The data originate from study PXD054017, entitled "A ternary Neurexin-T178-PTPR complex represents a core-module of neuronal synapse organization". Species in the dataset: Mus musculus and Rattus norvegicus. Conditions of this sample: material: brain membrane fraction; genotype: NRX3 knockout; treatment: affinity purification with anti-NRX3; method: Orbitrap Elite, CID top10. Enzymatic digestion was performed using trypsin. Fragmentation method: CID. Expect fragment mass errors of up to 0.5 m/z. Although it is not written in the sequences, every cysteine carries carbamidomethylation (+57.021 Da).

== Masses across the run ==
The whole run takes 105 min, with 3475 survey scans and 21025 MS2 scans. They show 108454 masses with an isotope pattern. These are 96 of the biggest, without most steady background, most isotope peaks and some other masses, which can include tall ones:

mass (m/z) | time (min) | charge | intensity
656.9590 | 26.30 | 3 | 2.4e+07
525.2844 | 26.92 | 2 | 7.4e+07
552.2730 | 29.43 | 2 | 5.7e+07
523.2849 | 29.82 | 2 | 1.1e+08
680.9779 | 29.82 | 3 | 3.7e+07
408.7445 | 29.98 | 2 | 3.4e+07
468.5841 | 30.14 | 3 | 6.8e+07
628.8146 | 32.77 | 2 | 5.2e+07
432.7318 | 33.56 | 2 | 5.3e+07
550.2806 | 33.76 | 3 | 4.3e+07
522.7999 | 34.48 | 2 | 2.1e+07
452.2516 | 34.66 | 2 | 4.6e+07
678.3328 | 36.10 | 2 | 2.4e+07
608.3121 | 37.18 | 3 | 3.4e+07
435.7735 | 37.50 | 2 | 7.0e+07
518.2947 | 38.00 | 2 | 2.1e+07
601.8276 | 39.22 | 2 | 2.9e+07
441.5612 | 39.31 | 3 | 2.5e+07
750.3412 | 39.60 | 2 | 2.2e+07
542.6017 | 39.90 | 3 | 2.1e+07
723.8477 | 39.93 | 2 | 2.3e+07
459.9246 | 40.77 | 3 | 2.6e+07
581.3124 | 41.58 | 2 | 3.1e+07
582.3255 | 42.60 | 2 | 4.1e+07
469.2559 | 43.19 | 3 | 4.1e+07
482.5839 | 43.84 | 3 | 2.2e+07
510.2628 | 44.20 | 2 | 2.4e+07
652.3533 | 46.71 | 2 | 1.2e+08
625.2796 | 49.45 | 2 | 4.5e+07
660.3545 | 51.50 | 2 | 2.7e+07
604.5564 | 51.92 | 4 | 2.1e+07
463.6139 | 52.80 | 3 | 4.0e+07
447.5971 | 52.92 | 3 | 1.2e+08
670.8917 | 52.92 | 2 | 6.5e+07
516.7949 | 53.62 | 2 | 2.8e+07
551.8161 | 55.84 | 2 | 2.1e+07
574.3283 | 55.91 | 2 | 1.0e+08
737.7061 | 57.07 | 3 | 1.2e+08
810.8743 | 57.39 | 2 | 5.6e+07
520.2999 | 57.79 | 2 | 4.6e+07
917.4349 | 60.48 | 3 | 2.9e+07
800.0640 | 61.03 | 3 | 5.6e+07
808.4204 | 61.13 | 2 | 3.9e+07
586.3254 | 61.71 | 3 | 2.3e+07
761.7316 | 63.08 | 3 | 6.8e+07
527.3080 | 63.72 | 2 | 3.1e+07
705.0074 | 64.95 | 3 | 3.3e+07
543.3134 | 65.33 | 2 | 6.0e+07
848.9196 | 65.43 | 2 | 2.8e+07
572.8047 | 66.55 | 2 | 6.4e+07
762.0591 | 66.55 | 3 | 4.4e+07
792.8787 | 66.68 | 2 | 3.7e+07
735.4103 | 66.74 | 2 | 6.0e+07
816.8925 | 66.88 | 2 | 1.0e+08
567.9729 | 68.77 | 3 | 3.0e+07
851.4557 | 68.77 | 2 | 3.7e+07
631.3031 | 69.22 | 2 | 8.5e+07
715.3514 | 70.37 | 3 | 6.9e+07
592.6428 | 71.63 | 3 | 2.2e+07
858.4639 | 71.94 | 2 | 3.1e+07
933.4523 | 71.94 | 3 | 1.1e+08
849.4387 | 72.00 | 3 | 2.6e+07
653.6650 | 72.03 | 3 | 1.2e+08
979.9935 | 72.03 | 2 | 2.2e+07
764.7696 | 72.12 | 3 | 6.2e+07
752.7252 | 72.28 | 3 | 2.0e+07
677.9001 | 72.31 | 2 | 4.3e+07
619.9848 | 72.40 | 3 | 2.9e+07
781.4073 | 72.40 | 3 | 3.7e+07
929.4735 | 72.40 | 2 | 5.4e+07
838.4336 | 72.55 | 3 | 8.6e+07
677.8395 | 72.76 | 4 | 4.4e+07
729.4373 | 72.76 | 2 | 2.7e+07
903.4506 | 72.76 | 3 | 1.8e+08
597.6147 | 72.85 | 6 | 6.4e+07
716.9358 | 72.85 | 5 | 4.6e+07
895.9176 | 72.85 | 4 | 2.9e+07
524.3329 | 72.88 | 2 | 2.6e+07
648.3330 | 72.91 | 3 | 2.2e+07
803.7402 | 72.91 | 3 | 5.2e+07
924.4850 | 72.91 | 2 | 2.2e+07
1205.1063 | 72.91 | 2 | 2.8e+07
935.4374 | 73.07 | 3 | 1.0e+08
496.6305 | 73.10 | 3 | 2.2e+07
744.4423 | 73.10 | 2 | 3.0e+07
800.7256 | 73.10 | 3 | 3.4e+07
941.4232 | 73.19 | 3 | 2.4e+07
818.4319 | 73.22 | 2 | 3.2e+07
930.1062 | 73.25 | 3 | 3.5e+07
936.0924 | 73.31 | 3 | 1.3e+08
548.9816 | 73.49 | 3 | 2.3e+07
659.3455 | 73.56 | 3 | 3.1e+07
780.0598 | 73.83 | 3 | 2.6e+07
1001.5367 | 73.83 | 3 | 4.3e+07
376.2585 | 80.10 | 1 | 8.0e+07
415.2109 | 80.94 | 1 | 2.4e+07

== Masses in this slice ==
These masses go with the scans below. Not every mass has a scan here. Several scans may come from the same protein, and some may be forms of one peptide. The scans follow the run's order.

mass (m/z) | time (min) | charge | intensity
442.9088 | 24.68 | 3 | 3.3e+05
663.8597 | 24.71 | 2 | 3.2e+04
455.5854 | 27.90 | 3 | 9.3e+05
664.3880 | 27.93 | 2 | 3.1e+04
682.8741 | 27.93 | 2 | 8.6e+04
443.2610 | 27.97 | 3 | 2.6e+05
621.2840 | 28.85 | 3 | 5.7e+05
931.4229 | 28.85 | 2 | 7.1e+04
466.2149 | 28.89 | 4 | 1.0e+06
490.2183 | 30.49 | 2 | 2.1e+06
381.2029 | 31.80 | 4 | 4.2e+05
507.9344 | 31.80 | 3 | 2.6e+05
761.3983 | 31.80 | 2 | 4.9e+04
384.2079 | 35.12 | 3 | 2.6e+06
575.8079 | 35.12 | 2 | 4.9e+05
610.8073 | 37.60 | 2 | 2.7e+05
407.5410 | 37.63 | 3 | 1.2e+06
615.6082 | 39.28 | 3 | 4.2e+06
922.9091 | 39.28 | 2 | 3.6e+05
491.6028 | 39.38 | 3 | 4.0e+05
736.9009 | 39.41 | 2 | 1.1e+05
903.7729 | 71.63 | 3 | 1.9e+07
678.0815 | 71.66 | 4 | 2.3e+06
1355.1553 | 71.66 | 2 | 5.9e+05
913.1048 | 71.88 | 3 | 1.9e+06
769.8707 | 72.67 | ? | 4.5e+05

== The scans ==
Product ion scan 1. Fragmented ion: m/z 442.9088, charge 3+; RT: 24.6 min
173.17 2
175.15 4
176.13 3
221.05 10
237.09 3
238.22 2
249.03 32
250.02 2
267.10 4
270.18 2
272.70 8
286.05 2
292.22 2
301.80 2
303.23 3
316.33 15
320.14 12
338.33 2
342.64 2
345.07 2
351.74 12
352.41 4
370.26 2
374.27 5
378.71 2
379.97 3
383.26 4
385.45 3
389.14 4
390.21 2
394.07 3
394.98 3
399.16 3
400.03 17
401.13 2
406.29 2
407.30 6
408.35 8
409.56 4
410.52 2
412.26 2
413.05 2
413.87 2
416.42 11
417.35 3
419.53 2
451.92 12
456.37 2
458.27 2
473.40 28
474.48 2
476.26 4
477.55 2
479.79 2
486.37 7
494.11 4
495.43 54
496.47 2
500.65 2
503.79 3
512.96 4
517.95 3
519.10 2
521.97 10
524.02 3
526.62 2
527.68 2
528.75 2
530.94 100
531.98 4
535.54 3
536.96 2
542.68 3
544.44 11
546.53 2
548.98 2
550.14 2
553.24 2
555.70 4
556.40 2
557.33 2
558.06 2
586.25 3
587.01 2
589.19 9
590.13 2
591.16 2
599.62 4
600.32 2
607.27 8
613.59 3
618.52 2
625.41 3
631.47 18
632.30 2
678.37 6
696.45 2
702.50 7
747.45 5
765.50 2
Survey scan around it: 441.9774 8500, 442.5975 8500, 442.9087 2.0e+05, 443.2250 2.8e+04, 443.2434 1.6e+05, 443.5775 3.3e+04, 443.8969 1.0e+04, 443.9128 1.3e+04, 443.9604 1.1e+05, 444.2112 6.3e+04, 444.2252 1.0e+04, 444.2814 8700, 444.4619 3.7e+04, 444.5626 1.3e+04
Peak assignments: y1 (175.15) | b2 (267.10) | y2 (303.23) | y6++ (316.33) | b3-H2O (320.14) | y7++ (351.74) | y12+++ or y8-NH3++ (400.03) | y3 (416.42) | y3 isotope (417.35) | y9++ (451.92) | y4 (473.40) | y4 isotope (474.48) | y10++ (495.43) | y11-H2O++ (521.97) | y11++ (530.94) | y5 (544.44) | b6 (625.41) | y6 (631.47) | y6 isotope (632.30) | y7 (702.50)
Peptide matches:
1) EHASSLASAGLKR, confident
Source protein: ERC protein 2 (Erc2, Q6PH08, Mus musculus)

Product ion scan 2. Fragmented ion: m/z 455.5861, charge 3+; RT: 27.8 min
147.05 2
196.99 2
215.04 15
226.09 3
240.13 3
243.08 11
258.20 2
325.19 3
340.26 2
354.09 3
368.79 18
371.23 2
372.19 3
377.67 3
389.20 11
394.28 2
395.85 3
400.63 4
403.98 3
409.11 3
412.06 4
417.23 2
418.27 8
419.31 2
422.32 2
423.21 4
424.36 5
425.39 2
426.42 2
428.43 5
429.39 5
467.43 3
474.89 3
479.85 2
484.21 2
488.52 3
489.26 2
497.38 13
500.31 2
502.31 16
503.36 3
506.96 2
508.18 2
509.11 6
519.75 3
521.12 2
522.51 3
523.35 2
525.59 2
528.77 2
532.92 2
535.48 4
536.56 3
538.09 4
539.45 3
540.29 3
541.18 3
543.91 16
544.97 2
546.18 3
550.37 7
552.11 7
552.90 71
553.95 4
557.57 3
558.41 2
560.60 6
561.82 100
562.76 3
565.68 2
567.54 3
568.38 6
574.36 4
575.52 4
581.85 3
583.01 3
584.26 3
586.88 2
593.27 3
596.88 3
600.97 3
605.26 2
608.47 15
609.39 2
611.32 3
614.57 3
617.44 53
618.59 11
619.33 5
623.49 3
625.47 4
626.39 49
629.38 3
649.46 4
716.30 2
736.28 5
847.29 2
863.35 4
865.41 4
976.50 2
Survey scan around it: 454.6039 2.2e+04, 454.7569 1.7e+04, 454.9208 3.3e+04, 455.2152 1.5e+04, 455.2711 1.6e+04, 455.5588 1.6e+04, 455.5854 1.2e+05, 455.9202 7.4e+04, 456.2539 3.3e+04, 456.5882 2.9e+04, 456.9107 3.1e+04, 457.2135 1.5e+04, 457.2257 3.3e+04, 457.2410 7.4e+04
Peak assignments: y1 (147.05) | a2 (215.04) | b2 (243.08) | y6++ (368.79) | y3 (389.20) | y8++ (497.38) | b4 (500.31) | y4 (502.31) | y4 isotope (503.36) | y9-H2O++ (552.90) | y9++ (561.82) | y10-H2O++ (617.44) | y10++ (626.39) | b5 (629.38) | b6 (716.30) | b7 (863.35) | y7 (865.41)
Peptide matches:
1) LEEKESFLNKK, confident
Source protein: ERC protein 2 (Erc2, Q6PH08, Mus musculus)

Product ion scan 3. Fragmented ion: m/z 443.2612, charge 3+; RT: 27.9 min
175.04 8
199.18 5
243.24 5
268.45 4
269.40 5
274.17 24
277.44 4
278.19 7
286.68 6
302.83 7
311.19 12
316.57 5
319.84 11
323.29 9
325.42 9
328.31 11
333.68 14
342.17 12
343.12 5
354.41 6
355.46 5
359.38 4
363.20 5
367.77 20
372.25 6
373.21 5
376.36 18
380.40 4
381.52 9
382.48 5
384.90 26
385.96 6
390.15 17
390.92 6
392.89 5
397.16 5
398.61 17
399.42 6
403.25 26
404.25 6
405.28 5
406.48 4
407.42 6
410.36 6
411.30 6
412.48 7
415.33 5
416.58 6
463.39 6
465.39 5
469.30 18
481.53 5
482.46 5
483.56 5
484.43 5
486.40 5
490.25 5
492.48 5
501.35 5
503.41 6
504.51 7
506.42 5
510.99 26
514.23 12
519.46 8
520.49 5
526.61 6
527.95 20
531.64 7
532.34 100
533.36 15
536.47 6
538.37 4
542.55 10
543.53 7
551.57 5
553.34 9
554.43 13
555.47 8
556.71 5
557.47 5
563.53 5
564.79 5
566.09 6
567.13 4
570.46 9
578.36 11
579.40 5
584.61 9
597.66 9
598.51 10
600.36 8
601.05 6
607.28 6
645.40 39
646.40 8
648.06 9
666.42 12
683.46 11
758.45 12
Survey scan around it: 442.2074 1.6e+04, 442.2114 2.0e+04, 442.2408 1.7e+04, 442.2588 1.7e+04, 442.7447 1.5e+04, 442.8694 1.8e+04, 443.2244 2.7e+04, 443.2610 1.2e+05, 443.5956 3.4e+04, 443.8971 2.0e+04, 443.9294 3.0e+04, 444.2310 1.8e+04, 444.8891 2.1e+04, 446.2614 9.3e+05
Peak assignments: y1 (175.04) | y2 (274.17) | y5++ (323.29) | b6++ (342.17) | y3 (403.25) | y3 isotope (404.25) | y4 (532.34) | y4 isotope (533.36) | b5 (570.46) | y5 (645.40) | y5 isotope (646.40) | b6 (683.46) | y6 (758.45)
Peptide matches:
1) KKNAQLLEEVR, confident
Source protein: ERC protein 2 (Erc2, Q6PH08, Mus musculus)

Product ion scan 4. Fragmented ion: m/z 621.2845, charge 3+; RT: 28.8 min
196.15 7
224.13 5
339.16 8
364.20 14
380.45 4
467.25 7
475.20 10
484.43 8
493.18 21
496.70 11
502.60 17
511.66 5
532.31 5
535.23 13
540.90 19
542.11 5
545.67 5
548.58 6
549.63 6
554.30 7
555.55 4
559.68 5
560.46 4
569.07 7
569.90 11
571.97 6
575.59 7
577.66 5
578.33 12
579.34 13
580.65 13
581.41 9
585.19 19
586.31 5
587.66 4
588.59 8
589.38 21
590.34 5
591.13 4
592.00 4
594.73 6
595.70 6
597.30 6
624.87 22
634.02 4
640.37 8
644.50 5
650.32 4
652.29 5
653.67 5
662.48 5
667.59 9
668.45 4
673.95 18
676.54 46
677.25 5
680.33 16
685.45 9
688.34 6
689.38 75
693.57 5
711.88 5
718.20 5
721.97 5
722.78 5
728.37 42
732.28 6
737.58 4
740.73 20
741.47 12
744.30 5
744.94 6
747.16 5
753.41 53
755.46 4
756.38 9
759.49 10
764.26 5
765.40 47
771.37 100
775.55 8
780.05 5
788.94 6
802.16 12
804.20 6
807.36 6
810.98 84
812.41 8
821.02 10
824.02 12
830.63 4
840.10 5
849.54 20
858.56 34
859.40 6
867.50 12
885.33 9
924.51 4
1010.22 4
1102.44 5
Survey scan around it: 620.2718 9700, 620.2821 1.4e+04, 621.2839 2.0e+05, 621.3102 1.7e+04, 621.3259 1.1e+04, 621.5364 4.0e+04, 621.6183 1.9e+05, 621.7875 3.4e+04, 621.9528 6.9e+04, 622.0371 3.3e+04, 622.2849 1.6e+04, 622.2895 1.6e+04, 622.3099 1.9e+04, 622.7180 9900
Peak assignments: b2-H2O (224.13) | b3-H2O (339.16) | y3 (364.20) | b4-H2O (467.25) | y4-H2O (475.20) | y4 (493.18) | b9-H2O++ or y13+++ (540.90) | y9++ (589.38) | b5-NH3 (597.30) | y10++ (624.87) | b11-H2O++ (676.54) | y11-H2O++ (680.33) | b11++ or b6 (685.45) | y11++ (689.38) | y12++ (753.41) | y6 (764.26) | y13++ (810.98) | b13-H2O++ (821.02) | b14-H2O++ (849.54) | b14++ (858.56) | y14++ (867.50)
Peptide matches:
1) QLDKEASYYRDECGK, confident
Source protein: ERC protein 2 (Erc2, Q6PH08, Mus musculus)

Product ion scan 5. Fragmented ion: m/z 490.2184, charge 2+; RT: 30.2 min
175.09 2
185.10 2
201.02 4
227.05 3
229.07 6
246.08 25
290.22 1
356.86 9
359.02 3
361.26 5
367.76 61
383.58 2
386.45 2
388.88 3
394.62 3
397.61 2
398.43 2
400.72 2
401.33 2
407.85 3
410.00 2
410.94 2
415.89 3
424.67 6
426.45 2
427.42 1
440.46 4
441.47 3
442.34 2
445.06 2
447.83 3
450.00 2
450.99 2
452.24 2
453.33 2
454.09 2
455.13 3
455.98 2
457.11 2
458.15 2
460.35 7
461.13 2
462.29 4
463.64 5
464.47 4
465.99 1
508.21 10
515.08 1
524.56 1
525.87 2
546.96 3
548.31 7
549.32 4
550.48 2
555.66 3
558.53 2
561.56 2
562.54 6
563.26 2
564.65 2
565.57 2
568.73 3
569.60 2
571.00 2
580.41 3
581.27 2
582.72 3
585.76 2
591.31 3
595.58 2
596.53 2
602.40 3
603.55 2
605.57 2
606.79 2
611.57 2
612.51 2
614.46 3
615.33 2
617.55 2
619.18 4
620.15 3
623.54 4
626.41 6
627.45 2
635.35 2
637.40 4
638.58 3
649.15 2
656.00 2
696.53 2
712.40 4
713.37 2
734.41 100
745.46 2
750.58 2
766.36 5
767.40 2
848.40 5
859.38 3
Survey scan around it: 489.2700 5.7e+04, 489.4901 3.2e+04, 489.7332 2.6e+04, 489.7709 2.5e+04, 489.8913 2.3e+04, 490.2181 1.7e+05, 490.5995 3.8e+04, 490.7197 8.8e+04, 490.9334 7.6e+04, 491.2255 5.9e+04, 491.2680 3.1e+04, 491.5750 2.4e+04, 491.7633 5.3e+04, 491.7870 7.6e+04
Peak assignments: b2-NH3 (229.07) | b2 (246.08) | y3 (361.26) | y6++ (367.76) | b4-H2O (454.09) | b4-NH3 (455.13) | y4 (508.21) | y5 (637.40) | y6 (734.41) | y7 (848.40)
Peptide matches:
1) MNPEFADR, confident
Source protein: ERC protein 2 (Erc2, Q6PH08, Mus musculus)

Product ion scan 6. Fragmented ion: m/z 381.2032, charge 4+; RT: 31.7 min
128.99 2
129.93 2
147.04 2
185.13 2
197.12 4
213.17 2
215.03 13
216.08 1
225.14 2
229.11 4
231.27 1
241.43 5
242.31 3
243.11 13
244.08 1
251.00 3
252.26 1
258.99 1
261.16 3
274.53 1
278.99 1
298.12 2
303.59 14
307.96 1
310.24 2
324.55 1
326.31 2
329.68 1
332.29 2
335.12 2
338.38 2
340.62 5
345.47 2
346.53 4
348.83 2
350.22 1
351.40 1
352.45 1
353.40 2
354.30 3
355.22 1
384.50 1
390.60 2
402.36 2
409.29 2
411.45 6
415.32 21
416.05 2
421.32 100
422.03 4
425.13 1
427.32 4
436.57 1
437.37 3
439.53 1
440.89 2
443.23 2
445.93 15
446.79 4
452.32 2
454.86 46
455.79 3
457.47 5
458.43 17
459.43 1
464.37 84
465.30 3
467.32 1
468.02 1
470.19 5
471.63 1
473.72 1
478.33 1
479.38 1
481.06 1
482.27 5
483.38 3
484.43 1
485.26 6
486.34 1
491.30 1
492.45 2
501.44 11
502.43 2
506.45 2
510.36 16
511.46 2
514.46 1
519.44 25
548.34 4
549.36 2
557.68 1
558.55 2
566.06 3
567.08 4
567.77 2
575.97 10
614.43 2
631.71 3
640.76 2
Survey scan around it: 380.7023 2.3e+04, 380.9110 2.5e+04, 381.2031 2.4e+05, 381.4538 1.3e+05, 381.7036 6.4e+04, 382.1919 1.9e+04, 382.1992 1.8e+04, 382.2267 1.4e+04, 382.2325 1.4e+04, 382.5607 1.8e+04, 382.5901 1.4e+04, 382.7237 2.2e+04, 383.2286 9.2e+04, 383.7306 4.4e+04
Peak assignments: a2 (215.03) | b2 or y2-H2O (243.11) | y2 (261.16) | y7+++ (303.59) | b10+++ (421.32) | y7-H2O++ (445.93) | y7++ (454.86) | y11-H2O+++ (464.37) | b4 (485.26) | b4 isotope (486.34) | y8-H2O++ (510.36) | y8++ (519.44) | y9++ (575.97)
Peptide matches:
1) LEEIESFRKENK, confident
Source protein: ERC protein 2 (Erc2, Q6PH08, Mus musculus)

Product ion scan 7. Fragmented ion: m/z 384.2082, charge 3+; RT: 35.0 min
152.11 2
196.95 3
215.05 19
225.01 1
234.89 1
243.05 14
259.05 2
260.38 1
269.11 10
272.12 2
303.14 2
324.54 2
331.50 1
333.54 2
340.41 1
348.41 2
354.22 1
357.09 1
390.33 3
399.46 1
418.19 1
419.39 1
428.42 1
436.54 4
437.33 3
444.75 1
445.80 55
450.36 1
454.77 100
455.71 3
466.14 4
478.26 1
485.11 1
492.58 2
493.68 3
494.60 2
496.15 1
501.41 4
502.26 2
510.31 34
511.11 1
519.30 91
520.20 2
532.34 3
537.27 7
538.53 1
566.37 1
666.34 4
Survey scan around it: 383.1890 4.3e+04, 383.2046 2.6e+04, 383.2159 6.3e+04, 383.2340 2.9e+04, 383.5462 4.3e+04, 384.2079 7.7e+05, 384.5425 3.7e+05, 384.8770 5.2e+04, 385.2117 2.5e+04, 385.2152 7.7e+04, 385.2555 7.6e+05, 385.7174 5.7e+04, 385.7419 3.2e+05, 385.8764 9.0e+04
Peak assignments: a2 (215.05) | b2 or b4++ (243.05) | y4++ (269.11) | y2 (303.14) | y6++ (390.33) | y7-H2O++ (445.80) | y7++ (454.77) | b8-H2O++ (493.68) | y8-H2O++ (510.31) | y8++ (519.30) | y4 (537.27) | y5 (666.34)
Peptide matches:
1) LEEIESFRK, confident
Source protein: ERC protein 2 (Erc2, Q6PH08, Mus musculus)

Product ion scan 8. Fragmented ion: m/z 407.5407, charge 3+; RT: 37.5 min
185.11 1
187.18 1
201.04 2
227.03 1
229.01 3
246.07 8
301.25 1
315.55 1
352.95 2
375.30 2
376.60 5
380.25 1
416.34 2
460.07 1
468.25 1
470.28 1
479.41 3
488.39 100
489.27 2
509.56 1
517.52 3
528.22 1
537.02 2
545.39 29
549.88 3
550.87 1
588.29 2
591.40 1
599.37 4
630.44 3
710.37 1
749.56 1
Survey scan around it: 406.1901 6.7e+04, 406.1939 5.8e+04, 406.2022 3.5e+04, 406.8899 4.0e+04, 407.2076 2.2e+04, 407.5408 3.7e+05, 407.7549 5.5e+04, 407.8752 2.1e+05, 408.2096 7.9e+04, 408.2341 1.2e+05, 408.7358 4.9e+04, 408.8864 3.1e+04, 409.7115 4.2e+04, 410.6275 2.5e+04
Peak assignments: b2-NH3 (229.01) | b2 (246.07) | y6++ (375.30) | y8-H2O++ (479.41) | y8++ (488.39) | y9++ (545.39)
Peptide matches:
1) MNPEFADRLK, confident
Source protein: ERC protein 2 (Erc2, Q6PH08, Mus musculus)

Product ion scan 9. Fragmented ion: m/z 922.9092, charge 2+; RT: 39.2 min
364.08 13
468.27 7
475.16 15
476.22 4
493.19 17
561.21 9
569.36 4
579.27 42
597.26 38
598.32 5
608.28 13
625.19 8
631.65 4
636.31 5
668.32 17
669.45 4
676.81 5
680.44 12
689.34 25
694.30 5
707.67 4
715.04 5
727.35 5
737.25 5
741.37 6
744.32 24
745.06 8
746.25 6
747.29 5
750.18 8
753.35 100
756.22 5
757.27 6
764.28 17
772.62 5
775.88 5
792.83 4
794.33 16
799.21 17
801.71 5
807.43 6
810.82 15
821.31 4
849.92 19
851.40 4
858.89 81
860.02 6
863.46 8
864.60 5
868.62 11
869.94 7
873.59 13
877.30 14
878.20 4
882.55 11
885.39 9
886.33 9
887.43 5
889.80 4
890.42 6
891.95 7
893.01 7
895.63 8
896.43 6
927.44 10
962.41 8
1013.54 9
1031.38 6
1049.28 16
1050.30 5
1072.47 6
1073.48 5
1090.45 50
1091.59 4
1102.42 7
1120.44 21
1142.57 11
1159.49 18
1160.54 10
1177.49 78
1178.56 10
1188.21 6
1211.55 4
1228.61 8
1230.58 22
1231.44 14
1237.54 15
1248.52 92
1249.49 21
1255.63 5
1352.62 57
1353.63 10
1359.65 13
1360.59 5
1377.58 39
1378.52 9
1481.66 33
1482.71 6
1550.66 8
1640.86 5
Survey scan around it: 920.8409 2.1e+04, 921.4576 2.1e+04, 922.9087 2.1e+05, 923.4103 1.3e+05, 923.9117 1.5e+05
Against scan 4, the neutral mass is about 17.03 Da lighter. The peaks in common include that scan's y3, y4, y6, y11++, y12++ and y13++. Moved by the same mass, divided by the ion's charge: scan 4's b14++ to 849.92.
Peak assignments: y3 (364.08) | b4 (468.27) | y4-H2O (475.16) | y4 (493.19) | a5 (569.36) | b5-H2O (579.27) | b5 (597.26) | b5 isotope (598.32) | y5 (608.28) | b6 (668.32) | b6 isotope (669.45) | y11-H2O++ (680.44) | y11++ (689.34) | a7 (727.35) | b7-H2O (737.25) | y12-H2O++ (744.32) | y12++ (753.35) | y6 (764.28) | y13++ (810.82) | b14++ (849.92) | a8 (890.42) | y7 (927.44) | y8-H2O (1072.47) | y8 (1090.45) | y8 isotope (1091.59) | y9-H2O (1159.49) | y9-H2O isotope (1160.54) | y9 (1177.49) | y9 isotope (1178.56) | y10-H2O (1230.58) | y10-H2O isotope (1231.44) | b10 (1237.54) | y10 (1248.52) | y10 isotope (1249.49) | b11 (1352.62) | b11 isotope (1353.63) | y11-H2O (1359.65) | y11 (1377.58) | y11 isotope (1378.52) | b12 (1481.66) | b12 isotope (1482.71)
Peptide matches:
1) [Gln->pyro-Glu]-QLDKEASYYRDECGK, confident
Source protein: ERC protein 2 (Erc2, Q6PH08, Mus musculus)

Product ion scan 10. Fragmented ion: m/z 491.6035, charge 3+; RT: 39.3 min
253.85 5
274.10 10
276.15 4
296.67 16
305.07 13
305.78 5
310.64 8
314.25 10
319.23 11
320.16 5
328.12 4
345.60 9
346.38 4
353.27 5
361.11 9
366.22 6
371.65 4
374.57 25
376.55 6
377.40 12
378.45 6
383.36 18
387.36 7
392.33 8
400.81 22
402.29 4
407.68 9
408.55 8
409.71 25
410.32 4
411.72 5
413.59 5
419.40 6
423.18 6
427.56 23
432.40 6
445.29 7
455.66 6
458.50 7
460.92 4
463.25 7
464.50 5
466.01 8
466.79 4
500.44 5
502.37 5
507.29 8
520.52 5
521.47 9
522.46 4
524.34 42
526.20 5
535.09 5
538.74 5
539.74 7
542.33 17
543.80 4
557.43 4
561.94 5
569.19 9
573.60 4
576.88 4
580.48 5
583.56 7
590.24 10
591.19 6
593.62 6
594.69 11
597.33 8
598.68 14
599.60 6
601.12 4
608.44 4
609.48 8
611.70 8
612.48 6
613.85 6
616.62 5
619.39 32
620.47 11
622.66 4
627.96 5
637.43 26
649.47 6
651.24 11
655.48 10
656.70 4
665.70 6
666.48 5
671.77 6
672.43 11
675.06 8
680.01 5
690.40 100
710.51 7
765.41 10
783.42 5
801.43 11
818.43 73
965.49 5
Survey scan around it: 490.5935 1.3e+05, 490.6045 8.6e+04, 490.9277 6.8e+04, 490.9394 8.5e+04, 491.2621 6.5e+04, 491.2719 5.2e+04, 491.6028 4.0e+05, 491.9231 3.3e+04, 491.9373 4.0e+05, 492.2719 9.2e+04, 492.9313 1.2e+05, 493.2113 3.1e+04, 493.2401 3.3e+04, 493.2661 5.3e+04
Peak assignments: y2 (276.15) | b6-H2O++ (319.23) | y6++ (345.60) | b7-H2O++ (383.36) | b7++ (392.33) | y7++ (409.71) | b5-H2O (524.34) | b5 (542.33) | y5 (619.39) | y5 isotope (620.47) | b6-H2O (637.43) | y12++ or y6-H2O (672.43) | y6 (690.40) | b7 (783.42) | y7-NH3 (801.43) | y7 (818.43)
Peptide matches:
1) EKVNALQAELTEK, confident
Source protein: ERC protein 2 (Erc2, Q6PH08, Mus musculus)

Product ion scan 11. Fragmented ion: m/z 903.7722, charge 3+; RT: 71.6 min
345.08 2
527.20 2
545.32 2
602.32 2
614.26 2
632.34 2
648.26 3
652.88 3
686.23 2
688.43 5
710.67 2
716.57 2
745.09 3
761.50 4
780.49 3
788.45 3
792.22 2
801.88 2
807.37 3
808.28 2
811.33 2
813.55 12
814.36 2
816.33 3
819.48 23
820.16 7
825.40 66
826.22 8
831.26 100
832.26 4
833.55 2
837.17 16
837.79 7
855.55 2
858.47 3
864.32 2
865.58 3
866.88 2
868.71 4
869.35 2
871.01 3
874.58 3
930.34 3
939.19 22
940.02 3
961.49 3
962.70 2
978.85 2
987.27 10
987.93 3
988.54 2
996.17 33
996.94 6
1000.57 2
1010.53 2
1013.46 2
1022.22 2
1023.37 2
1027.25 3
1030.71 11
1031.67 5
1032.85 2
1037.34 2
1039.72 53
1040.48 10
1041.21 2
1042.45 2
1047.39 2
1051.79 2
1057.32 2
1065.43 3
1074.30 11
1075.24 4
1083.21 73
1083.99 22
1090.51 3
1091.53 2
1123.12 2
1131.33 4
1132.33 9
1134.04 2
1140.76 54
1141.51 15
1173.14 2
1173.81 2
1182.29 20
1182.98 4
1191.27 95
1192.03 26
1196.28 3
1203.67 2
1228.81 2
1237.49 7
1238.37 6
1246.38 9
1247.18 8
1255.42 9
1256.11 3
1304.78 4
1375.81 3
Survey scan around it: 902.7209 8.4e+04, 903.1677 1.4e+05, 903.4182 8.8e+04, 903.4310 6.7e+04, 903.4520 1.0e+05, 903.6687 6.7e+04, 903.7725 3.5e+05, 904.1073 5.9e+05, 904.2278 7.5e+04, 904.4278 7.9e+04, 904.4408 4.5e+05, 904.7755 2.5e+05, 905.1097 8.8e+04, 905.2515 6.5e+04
Peak assignments: b5-H2O (527.20) | b5 (545.32) | b6 (632.34) | y5 (648.26) | y12++ (688.43) | y6 (761.50) | y14++ (780.49) | b8-NH3 (816.33) | y15++ (831.26) | y23+++ (837.17) | y17++ (939.19) | y8 (961.49) | y18-H2O++ (987.27) | y18++ (996.17) | y19-H2O++ (1030.71) | y19++ (1039.72) | y20++ (1083.21) | y9 (1090.51) | y9 isotope (1091.53) | b11-H2O or y21-NH3++ (1132.33) | y21++ (1140.76) | y22-H2O++ (1182.29) | y22++ (1191.27) | y23-H2O++ (1246.38) | y23++ (1255.42) | y11 (1304.78) | y12 (1375.81)
Peptide matches:
1) SLQTDSSNTDTALATLEEALSEKER, confident
Source protein: ERC protein 2 (Erc2, Q6PH08, Mus musculus)

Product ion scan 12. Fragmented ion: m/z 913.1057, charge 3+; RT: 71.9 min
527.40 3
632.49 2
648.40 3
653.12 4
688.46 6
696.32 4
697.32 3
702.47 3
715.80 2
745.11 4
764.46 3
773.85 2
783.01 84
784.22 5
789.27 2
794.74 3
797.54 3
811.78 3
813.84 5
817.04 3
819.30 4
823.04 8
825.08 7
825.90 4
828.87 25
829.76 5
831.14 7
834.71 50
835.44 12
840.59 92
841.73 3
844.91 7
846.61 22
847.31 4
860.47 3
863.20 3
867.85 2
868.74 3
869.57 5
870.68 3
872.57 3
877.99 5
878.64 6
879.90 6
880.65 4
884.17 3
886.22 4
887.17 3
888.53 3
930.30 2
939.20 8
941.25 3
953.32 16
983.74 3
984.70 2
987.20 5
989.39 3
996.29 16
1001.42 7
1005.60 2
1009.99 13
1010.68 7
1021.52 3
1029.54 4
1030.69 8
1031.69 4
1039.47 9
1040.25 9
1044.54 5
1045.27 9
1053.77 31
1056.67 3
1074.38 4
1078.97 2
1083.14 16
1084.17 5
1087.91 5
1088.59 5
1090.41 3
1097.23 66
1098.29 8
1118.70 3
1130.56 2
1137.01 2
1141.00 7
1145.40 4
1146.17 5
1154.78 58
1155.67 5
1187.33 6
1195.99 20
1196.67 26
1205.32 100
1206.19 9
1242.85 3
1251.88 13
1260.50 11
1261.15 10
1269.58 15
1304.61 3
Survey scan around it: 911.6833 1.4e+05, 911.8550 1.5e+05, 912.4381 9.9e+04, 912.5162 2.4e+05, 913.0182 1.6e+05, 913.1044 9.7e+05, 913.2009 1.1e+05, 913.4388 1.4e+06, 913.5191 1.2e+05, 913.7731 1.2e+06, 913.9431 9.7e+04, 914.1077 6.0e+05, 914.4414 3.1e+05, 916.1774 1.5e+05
Peak assignments: y5 (648.40) | y23+++ (846.61) | b18++ (953.32) | y18++ (996.29) | y19++ (1053.77) | y20++ (1097.23) | y21++ (1154.78) | y22-H2O++ (1195.99) | y22++ (1205.32) | y23++ (1269.58) | y11 (1304.61)
Peptide matches:
1) SLQTDSS[Formyl]NTDTALATLEEALSEKER, doubtful
2) SLQTDSSNT[Formyl]DTALATLEEALSEKER, doubtful
3) SLQTDSSNTDT[Formyl]ALATLEEALSEKER, doubtful
4) SLQTDS[Formyl]SNTDTALATLEEALSEKER, doubtful
These differ only in where the modification sits.
Source protein: ERC protein 2 (Erc2, Q6PH08, Mus musculus), if the peptide is right

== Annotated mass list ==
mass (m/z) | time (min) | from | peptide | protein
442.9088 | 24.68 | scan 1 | EHASSLASAGLKR | Erc2
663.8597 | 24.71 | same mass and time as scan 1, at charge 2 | EHASSLASAGLKR | Erc2
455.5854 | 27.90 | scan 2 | LEEKESFLNKK | Erc2
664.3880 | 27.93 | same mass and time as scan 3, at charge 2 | KKNAQLLEEVR | Erc2
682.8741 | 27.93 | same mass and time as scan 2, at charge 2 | LEEKESFLNKK | Erc2
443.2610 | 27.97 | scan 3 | KKNAQLLEEVR | Erc2
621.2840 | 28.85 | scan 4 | QLDKEASYYRDECGK | Erc2
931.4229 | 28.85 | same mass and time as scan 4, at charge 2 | QLDKEASYYRDECGK | Erc2
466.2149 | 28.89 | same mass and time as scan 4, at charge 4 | QLDKEASYYRDECGK | Erc2
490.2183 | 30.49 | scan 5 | MNPEFADR | Erc2
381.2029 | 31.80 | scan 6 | LEEIESFRKENK | Erc2
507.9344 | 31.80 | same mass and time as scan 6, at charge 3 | LEEIESFRKENK | Erc2
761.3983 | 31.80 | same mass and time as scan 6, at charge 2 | LEEIESFRKENK | Erc2
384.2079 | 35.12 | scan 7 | LEEIESFRK | Erc2
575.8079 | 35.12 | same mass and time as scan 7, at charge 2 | LEEIESFRK | Erc2
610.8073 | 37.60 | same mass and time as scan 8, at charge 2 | MNPEFADRLK | Erc2
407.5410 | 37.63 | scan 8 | MNPEFADRLK | Erc2
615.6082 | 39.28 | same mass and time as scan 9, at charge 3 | [Gln->pyro-Glu]-QLDKEASYYRDECGK | Erc2
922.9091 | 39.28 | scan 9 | [Gln->pyro-Glu]-QLDKEASYYRDECGK | Erc2
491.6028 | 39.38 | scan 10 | EKVNALQAELTEK | Erc2
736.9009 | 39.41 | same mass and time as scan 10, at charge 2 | EKVNALQAELTEK | Erc2
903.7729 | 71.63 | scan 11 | SLQTDSSNTDTALATLEEALSEKER | Erc2
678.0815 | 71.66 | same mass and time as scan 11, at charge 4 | SLQTDSSNTDTALATLEEALSEKER | Erc2
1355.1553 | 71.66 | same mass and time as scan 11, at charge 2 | SLQTDSSNTDTALATLEEALSEKER | Erc2
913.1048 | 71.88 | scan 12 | SLQTDSS[Formyl]NTDTALATLEEALSEKER (only a guess) | Erc2, if the peptide is right
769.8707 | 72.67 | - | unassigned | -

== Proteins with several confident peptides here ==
- Scans 1, 2, 3, 4, 5, 6, 7, 8, 9, 10 and 11: 10 peptides of ERC protein 2 (Erc2, Q6PH08, Mus musculus). These scans cover residues 499-509, 571-595, 612-623, 627-639, 648-660, 697-721 and 777-787 of its 957 residues. Scan 12 may belong here too.